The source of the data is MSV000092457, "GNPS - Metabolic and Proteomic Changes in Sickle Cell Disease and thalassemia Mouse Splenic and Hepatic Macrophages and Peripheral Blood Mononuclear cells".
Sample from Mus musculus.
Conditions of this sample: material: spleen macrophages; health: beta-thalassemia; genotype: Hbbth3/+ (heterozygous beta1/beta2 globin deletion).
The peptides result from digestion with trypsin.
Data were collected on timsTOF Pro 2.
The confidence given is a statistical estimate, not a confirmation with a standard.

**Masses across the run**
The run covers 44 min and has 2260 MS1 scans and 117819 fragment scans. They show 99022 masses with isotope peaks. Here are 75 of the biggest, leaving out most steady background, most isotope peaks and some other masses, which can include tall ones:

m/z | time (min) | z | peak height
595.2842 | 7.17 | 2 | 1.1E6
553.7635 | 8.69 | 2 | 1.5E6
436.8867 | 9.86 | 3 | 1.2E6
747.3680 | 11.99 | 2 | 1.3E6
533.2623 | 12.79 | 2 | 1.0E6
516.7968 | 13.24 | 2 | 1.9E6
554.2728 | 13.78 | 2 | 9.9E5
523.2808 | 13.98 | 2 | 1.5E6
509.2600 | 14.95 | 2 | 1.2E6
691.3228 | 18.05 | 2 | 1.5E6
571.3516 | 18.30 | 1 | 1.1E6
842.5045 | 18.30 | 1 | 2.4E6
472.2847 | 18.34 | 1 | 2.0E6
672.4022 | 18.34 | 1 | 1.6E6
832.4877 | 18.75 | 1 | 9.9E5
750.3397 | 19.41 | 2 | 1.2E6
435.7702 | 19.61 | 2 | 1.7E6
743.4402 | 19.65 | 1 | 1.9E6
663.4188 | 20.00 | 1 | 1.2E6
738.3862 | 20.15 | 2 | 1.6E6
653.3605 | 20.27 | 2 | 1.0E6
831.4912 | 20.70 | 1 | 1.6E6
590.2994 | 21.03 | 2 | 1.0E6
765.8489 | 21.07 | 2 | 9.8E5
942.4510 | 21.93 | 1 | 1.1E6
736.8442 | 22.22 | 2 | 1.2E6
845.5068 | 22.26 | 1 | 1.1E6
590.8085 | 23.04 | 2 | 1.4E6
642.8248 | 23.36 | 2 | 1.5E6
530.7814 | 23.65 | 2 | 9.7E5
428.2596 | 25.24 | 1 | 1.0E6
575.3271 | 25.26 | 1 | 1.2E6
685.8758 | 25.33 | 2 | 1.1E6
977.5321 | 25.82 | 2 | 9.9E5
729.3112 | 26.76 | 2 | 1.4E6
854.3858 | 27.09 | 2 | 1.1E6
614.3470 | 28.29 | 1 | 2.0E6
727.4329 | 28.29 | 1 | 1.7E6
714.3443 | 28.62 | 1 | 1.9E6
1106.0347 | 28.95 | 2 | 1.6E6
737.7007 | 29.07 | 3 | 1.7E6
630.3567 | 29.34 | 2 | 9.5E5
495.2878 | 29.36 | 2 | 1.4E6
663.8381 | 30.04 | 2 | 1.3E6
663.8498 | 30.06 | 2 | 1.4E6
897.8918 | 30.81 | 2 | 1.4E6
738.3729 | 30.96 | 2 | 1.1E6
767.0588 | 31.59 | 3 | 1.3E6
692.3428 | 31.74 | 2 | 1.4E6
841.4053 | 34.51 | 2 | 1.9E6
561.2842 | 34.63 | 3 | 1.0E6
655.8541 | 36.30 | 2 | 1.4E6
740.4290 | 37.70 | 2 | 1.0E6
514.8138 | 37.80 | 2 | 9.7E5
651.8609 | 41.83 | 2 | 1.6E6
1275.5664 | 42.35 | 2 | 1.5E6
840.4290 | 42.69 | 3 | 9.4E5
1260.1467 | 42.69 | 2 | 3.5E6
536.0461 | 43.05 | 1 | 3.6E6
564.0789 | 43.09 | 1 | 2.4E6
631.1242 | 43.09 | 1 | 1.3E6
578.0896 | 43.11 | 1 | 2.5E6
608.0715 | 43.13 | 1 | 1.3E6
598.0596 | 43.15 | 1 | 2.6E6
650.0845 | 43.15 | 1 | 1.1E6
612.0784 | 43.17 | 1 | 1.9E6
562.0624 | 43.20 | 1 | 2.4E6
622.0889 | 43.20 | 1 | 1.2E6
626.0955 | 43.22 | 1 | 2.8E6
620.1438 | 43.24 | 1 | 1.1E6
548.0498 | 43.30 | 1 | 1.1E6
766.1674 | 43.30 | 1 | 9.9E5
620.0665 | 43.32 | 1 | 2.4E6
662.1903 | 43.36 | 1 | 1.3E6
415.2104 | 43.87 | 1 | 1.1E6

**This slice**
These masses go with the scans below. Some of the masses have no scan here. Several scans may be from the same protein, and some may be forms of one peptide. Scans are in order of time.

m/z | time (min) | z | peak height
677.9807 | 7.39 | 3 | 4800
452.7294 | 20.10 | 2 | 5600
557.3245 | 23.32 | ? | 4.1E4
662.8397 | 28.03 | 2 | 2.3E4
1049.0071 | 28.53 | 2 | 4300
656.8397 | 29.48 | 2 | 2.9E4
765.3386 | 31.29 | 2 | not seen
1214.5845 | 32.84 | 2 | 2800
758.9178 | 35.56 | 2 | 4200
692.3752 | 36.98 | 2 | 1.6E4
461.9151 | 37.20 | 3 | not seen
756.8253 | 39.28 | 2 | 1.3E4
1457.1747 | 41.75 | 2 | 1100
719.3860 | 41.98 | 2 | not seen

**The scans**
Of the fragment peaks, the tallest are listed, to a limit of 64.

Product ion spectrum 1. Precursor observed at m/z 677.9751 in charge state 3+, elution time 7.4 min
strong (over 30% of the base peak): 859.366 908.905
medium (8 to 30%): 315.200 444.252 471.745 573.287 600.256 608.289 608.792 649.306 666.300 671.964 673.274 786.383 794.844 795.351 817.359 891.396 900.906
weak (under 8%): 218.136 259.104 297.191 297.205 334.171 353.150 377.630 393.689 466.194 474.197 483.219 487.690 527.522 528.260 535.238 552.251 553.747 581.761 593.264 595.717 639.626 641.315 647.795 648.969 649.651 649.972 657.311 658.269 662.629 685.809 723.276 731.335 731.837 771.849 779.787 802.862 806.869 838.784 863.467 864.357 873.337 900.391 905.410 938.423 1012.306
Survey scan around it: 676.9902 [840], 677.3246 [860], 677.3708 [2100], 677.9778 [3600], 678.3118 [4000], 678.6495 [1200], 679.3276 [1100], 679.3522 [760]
Peptide candidates:
1. SKVEEEDTGDRPGASGAGNR [90%]
Source protein: a variant or close relative of EH domain-binding protein 1-like protein 1 (Ehbp1l1, Q99MS7)
What each peak is: b3-H2O = 297.191; b3 = 315.200; y9++ = 393.689; b4 = 444.252; y10++ = 471.745; b5 = 573.287; y13++ = 608.289; y13++ M+1 = 608.792; y19+++ = 648.969; y19+++ M+1 = 649.306; y9 = 786.383; y16++ = 794.844; y16++ M+1 = 795.351; b7 = 817.359; y17++ = 859.366; b8-H2O = 900.391; y18++ = 908.905

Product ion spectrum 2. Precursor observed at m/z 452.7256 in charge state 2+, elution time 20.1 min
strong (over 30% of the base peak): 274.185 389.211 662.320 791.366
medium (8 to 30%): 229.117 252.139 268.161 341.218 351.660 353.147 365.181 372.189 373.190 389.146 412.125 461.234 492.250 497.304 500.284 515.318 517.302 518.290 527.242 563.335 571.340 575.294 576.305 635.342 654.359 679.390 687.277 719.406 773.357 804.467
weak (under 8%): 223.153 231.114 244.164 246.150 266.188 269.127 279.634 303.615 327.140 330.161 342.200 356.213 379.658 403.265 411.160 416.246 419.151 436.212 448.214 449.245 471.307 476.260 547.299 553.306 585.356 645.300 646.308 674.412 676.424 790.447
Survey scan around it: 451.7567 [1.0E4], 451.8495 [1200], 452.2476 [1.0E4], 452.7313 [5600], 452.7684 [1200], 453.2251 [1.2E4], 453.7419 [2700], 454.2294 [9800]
Peptide candidates:
1. LESWDVR [99%]
Source protein: Docking protein 3 (Dok3, Q9QZK7)
What each peak is: y2 = 274.185; y4-NH3++ = 279.634; b3 = 330.161; y3-NH3 = 372.189; y3 = 389.211; y4 = 575.294; y5-NH3 = 645.300; y5 = 662.320; y6-H2O = 773.357; y6 = 791.366

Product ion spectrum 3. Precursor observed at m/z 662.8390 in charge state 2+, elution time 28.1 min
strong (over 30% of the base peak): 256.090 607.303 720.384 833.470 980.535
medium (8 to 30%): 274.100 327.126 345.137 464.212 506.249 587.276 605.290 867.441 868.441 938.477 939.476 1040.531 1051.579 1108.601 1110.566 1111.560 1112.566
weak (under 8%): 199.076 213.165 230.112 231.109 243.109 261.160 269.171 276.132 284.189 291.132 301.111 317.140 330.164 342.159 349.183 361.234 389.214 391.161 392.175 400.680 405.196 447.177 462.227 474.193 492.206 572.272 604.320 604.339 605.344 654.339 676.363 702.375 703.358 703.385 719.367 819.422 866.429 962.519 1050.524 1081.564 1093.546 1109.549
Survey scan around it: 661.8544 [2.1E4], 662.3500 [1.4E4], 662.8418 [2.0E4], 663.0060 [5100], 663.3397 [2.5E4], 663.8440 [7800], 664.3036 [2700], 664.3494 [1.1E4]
Peptide candidates:
1. DTGAFLITTTER [99%]
Source protein: Docking protein 3 (Dok3, Q9QZK7)
What each peak is: internal TGA = 230.112; b3-H2O = 256.090; internal FL = 261.160; b3 = 274.100; internal GAF = 276.132; b4-H2O = 327.126; b4 = 345.137; internal GAFL = 389.214; a5 = 464.212; b5-H2O = 474.193; b5 = 492.206; y4 = 506.249; b6-H2O = 587.276; b6 = 605.290; y5 = 607.303; y6-H2O = 702.375; y6-NH3 = 703.358; y6 = 720.384; b8 = 819.422; y7 = 833.470; y8-H2O = 962.519; y8 = 980.535; y9 = 1051.579; y10 = 1108.601
Probably mixed in: VLATAFDTTLGGR [z=2] - y6 = 604.339; y7 = 719.367; y8 = 866.429; y11 = 1109.549

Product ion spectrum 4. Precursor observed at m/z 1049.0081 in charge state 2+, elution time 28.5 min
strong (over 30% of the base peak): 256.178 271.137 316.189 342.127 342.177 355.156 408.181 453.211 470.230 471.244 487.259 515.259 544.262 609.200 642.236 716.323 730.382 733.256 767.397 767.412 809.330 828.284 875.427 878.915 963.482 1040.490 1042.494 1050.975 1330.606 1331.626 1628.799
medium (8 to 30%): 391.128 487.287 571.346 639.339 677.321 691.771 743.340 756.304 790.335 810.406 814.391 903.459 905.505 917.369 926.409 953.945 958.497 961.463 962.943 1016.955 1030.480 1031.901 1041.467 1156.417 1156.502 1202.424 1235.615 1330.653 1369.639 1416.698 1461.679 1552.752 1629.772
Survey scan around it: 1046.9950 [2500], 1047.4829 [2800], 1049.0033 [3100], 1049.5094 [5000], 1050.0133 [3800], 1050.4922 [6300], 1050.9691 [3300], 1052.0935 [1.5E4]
Peptide candidates:
1. VGNAQPSLPDC[+57.0215]LDAGDLAQR [90%]
Source protein: EH domain-binding protein 1-like protein 1 (Ehbp1l1, Q99MS7)
What each peak is: b3 = 271.137; b4 = 342.177; b5-NH3 = 453.211; b5 = 470.230; y7 = 730.382; b8 = 767.412; y15++ = 814.391; y9 = 958.497; b10-H2O = 961.463; precursor-NH3++ = 1040.490; y12 = 1330.606

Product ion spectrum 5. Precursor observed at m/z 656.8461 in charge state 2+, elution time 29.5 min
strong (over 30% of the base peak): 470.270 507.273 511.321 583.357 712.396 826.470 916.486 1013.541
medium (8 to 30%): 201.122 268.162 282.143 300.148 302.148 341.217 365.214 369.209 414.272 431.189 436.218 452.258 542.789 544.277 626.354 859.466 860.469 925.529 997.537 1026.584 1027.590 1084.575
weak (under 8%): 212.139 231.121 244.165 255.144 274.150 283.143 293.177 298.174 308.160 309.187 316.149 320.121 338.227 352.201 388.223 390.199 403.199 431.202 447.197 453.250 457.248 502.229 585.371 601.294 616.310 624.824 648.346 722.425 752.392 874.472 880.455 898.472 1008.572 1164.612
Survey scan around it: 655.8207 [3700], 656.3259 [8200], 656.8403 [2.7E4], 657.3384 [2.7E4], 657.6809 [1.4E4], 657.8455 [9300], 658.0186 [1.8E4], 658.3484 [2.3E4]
Peptide candidates:
1. EVAPGFELPTPR [99%]
Source protein: Docking protein 3 (Dok3, Q9QZK7)
What each peak is: a2 = 201.122; y2-NH3 = 255.144; b3-H2O = 282.143; internal PGF = 302.148; internal FEL = 390.199; internal PGFE = 431.189; b5-H2O = 436.218; y4-H2O = 452.258; y4-NH3 = 453.250; y4 = 470.270; y9++ = 507.273; y10++ = 542.789; internal PGFEL = 544.277; y5 = 583.357; b6 = 601.294; y6 = 712.396; y7 = 859.466; y8-H2O = 898.472; y8 = 916.486; y9 = 1013.541; y10 = 1084.575

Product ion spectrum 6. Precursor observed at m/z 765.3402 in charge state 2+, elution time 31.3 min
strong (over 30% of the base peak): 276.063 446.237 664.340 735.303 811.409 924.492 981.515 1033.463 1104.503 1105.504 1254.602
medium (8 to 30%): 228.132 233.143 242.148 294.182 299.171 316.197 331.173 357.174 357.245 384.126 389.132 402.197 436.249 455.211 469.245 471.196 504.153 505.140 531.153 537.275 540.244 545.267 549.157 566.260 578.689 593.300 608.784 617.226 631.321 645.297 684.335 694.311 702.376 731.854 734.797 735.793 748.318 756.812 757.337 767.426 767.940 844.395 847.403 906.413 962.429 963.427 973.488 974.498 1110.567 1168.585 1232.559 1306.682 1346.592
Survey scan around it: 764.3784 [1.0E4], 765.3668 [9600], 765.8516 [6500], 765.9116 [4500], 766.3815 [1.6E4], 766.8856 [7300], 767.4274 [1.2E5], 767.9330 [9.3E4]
Peptide candidates:
1. C[+57.0215]DSGEGLFAFSSPR [99%]
Source protein: Docking protein 3 (Dok3, Q9QZK7)
What each peak is: b2 = 276.063; internal GEGL = 357.174; internal DSGE = 389.132; y4 = 446.237; b5-H2O = 531.153; b5 = 549.157; y5 = 593.300; y6 = 664.340; precursor-NH3++ = 756.812; y7 = 811.409; y8 = 924.492; y9 = 981.515; y10 = 1110.567; y12 = 1254.602
Probably mixed in: LANQAADYFGDAFK [z=2] - y2 = 294.182; b3 = 299.171; y6 = 684.335; y8 = 962.429; y9 = 1033.463; y10 = 1104.503; y11 = 1232.559; y12 = 1346.592

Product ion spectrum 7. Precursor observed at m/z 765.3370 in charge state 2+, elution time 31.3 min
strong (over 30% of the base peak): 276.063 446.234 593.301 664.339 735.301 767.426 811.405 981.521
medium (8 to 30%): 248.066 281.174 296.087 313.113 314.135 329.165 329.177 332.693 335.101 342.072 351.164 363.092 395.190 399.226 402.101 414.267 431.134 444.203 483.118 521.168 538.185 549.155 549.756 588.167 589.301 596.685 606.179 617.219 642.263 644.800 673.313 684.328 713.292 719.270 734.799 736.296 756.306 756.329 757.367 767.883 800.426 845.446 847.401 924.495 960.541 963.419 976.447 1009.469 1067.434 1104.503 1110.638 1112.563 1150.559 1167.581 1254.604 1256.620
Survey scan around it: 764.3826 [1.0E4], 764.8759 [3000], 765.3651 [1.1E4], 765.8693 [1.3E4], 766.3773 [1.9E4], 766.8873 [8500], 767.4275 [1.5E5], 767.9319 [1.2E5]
The same precursor as scan 6 and at about the same time. Recurring here: scan 6's b5, y4, y5, y6, y7, y8, y9 and y12.
Peptide candidates:
1. C[+57.0215]DSGEGLFAFSSPR [99%]
Source protein: Docking protein 3 (Dok3, Q9QZK7)
What each peak is: a2 = 248.066; b2 = 276.063; a3 = 335.101; b3 = 363.092; b4-H2O = 402.101; y4 = 446.234; b5 = 549.155; b6-H2O = 588.167; y5 = 593.301; b6 = 606.179; y6 = 664.339; b7 = 719.270; precursor-H2O++ = 756.329; y7 = 811.405; y8 = 924.495; y9 = 981.521; y11-NH3 = 1150.559; y11 = 1167.581; y12 = 1254.604

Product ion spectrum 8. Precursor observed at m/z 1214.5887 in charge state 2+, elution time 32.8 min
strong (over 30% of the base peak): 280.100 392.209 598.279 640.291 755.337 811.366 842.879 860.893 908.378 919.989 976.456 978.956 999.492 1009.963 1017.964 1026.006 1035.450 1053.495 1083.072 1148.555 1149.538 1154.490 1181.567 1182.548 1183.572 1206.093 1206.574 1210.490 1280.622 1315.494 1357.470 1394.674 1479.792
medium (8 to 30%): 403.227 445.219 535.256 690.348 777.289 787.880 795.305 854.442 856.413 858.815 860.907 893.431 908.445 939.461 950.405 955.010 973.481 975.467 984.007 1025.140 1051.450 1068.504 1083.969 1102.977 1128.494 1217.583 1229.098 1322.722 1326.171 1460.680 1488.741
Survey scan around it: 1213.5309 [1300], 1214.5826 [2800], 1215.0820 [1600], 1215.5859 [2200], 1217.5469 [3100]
Peptide candidates:
1. AFC[+57.0215]TGQELQLVQLEGGGGSGTYR [90%]
Source protein: EH domain-binding protein 1-like protein 1 (Ehbp1l1, Q99MS7)
What each peak is: b7-NH3 = 777.289; y9 = 811.366; b9 = 1035.450; y11 = 1053.495; b10 = 1148.555; y12 = 1181.567; y13 = 1280.622; b13 = 1488.741

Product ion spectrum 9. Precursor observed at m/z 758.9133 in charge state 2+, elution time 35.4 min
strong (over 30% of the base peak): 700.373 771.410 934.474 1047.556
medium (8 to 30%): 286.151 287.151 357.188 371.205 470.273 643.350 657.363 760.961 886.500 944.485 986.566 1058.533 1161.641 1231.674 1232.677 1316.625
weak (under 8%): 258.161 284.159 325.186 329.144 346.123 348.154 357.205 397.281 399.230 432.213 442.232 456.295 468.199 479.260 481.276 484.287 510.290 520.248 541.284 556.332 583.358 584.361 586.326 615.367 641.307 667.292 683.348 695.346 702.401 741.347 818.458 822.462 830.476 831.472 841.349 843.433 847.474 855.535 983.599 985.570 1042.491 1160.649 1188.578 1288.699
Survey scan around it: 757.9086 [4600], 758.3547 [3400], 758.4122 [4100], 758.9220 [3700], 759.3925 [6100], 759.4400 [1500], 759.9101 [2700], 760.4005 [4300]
Peptide candidates:
1. VWALLYAGGPSGVAR [99%]
Source protein: Docking protein 3 (Dok3, Q9QZK7)
What each peak is: a2 = 258.161; b2 = 286.151; b3 = 357.188; internal WAL = 371.205; b4 = 470.273; internal WALL = 484.287; b5 = 583.358; y6 = 586.326; y7 = 643.350; y8-NH3 = 683.348; y8 = 700.373; y9 = 771.410; y10 = 934.474; y11 = 1047.556; y12 = 1160.649; y13 = 1231.674; y13 M+1 = 1232.677

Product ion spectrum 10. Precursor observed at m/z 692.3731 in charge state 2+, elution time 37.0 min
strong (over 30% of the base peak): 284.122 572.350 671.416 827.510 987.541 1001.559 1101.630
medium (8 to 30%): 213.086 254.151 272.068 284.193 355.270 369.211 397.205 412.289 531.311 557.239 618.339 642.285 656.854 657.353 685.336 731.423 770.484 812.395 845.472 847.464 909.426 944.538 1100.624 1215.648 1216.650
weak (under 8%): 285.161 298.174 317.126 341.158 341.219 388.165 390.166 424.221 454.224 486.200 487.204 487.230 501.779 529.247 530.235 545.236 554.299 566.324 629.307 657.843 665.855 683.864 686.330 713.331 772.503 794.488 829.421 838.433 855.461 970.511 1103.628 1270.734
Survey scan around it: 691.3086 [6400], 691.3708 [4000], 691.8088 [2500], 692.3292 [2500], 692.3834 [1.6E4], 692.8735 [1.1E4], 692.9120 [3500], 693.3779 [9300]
Peptide candidates:
1. APDIC[+57.0215]GVVAAAIAR [99%]
Source protein: Docking protein 3 (Dok3, Q9QZK7)
What each peak is: internal PD = 213.086; b3 = 284.122; internal C[+57.0215]GV = 317.126; internal VVAA = 341.219; a4 = 369.211; b4 = 397.205; internal PDIC[+57.0215] = 486.200; a5 = 529.247; b5 = 557.239; y6 = 572.350; y13++ = 656.854; y7 = 671.416; precursor-NH3++ = 683.864; a7 = 685.336; b7 = 713.331; y8 = 770.484; b8 = 812.395; y9 = 827.510; y10-NH3 = 970.511; y10 = 987.541; y11 = 1100.624; y11 M+1 = 1101.630; y12 = 1215.648

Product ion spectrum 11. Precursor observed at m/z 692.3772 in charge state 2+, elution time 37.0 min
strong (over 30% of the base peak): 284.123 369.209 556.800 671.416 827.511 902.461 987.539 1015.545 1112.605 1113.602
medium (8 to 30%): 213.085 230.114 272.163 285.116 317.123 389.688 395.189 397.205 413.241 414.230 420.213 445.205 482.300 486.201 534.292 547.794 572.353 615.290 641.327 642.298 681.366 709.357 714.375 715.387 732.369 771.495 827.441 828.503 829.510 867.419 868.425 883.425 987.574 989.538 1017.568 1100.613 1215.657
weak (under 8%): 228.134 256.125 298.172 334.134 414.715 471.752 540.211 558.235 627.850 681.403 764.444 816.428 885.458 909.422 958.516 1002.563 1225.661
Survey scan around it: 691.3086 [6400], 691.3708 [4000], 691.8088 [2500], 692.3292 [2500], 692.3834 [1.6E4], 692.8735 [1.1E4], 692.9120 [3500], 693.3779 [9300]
The same precursor as scan 10 and at about the same time. Shared peaks include scan 10's b3, b4, y6, y7, y9, y10, y11 and y12.
Peptide candidates:
1. APDIC[+57.0215]GVVAAAIAR [99%]
Source protein: Docking protein 3 (Dok3, Q9QZK7)
What each peak is: a3 = 256.125; b3 = 284.123; b4 = 397.205; internal PDIC[+57.0215] = 486.201; y6 = 572.353; y7 = 671.416; y9 = 827.511; b9 = 883.425; y10 = 987.539; y11 = 1100.613; y12 = 1215.657

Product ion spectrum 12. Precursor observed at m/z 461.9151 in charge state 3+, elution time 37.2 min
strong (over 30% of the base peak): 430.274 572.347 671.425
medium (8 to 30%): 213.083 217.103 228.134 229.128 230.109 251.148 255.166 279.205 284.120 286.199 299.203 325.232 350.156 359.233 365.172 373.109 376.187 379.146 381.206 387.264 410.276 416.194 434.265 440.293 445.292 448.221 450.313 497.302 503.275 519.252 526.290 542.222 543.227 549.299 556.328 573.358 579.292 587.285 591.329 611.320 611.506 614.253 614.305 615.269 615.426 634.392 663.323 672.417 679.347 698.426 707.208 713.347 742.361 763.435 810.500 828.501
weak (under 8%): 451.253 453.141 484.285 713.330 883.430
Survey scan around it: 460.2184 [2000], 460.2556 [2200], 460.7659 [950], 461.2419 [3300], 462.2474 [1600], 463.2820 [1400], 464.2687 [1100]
Same neutral mass as scan 10, in a different charge state and at about the same time. Shared peaks include scan 10's b3, b7, y6 and y7.
Peptide candidates:
1. APDIC[+57.0215]GVVAAAIAR [90%]
Source protein: Docking protein 3 (Dok3, Q9QZK7)
What each peak is: y2-NH3 = 229.128; b3 = 284.120; y3 = 359.233; internal C[+57.0215]GVV = 416.194; y4 = 430.274; y5-NH3 = 484.285; y6 = 572.347; b6 = 614.253; y7 = 671.425; b7 = 713.330; b9 = 883.430

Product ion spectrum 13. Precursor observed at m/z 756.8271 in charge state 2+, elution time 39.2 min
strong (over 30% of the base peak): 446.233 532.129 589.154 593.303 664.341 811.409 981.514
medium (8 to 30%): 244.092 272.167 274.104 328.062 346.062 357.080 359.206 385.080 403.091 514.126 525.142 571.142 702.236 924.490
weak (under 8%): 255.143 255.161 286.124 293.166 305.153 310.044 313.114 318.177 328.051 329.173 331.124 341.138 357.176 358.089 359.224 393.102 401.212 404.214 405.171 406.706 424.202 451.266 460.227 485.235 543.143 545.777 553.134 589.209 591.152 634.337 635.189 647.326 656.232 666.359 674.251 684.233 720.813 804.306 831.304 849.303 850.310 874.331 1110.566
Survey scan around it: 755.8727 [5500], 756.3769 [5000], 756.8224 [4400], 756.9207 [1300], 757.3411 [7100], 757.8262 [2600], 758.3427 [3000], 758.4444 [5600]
Relative to scan 7, the neutral mass is about 17.02 Da lighter. The peaks in common include that scan's y4, y5, y6, y7, y8 and y9. Moved by the same mass: that scan's b5 to 532.129, b6 to 589.154, b7 to 702.236.
Peptide candidates:
1. C[+39.9949]DSGEGLFAFSSPR [70%]
Source protein: Docking protein 3 (Dok3, Q9QZK7), if the peptide is right
What each peak is: internal GEG = 244.092; y2-NH3 = 255.143; y2 = 272.167; internal SGE = 274.104; b3-H2O = 328.062; internal SGEG = 331.124; internal GEGL = 357.176; y3 = 359.206; b4-H2O = 385.080; b4 = 403.091; y4 = 446.233; b5-H2O = 514.126; b5 = 532.129; b6-H2O = 571.142; b6 = 589.154; y5 = 593.303; y6 = 664.341; b7-H2O = 684.233; b7 = 702.236; y7 = 811.409; b8-H2O = 831.304; b8 = 849.303; y8 = 924.490; y9 = 981.514; y10 = 1110.566

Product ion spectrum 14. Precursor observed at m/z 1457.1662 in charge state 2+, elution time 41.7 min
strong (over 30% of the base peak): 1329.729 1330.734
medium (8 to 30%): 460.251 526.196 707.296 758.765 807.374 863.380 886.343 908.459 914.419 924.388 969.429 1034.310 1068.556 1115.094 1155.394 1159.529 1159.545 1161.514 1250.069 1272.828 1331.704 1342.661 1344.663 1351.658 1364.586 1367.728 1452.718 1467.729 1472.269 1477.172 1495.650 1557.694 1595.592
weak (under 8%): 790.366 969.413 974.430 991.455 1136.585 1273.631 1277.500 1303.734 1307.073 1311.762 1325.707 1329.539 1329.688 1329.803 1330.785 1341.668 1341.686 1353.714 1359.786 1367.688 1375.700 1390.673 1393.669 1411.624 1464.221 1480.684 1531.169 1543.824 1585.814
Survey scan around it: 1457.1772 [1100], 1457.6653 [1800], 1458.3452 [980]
Peptide candidates:
1. FQDTSQYVC[+57.0215]AELQALEQEQGQIDGR [60%]
Source protein: EH domain-binding protein 1-like protein 1 (Ehbp1l1, Q99MS7), if the peptide is right
What each peak is: y4 = 460.251; b6 = 707.296; b8 = 969.429; y10 = 1159.529; y20-NH3++ = 1159.545; b11 = 1329.539

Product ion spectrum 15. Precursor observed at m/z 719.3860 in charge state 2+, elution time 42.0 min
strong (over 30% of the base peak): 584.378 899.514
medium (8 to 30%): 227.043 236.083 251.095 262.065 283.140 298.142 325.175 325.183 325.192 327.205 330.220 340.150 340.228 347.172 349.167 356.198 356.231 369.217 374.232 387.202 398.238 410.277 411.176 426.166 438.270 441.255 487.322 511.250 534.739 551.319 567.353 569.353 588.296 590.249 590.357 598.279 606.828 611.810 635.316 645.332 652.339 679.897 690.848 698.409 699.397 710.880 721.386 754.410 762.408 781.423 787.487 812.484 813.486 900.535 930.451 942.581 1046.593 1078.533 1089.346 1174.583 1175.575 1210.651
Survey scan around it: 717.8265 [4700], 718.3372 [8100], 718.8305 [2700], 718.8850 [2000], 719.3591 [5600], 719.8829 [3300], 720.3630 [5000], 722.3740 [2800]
Peptide candidates:
1. IDYFSLDPLNIK [99%]
Source protein: EH domain-binding protein 1-like protein 1 (Ehbp1l1, Q99MS7)
What each peak is: internal PLN = 325.183; y7-NH3++ = 398.238; internal DYF = 426.166; internal PLNI = 438.270; y8-H2O++ = 441.255; y4 = 487.322; internal YFSL = 511.250; y5-NH3 = 567.353; y5 = 584.378; y6 = 699.397; precursor-NH3++ = 710.880; y7 = 812.484; y8 = 899.514; y9 = 1046.593

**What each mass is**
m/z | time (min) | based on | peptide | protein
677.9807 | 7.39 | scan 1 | SKVEEEDTGDRPGASGAGNR | a variant or close relative of Ehbp1l1
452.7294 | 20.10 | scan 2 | LESWDVR | Dok3
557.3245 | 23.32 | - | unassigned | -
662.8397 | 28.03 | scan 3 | DTGAFLITTTER | Dok3
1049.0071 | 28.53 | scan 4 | VGNAQPSLPDC[+57.0215]LDAGDLAQR | Ehbp1l1
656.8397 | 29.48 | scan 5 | EVAPGFELPTPR | Dok3
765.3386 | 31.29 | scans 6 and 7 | C[+57.0215]DSGEGLFAFSSPR | Dok3
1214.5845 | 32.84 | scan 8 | AFC[+57.0215]TGQELQLVQLEGGGGSGTYR | Ehbp1l1
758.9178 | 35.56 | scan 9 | VWALLYAGGPSGVAR | Dok3
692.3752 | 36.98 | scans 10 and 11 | APDIC[+57.0215]GVVAAAIAR | Dok3
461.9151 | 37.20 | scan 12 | APDIC[+57.0215]GVVAAAIAR | Dok3
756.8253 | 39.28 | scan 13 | C[+39.9949]DSGEGLFAFSSPR (uncertain) | Dok3, if the peptide is right
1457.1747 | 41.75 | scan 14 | FQDTSQYVC[+57.0215]AELQALEQEQGQIDGR (uncertain) | Ehbp1l1, if the peptide is right
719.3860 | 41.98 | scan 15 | IDYFSLDPLNIK | Ehbp1l1

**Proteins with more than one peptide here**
- Scans 1, 4, 8 and 15: 4 peptides of EH domain-binding protein 1-like protein 1 (Ehbp1l1, Q99MS7) or of its close relatives. Scan 14 may belong here too.
- Scans 2, 3, 5, 6, 7, 9, 10, 11 and 12: 6 peptides of Docking protein 3 (Dok3, Q9QZK7). These scans cover residues 28-49, 91-102, 226-253 and 286-297 of its 444 residues. Scan 13 may belong here too.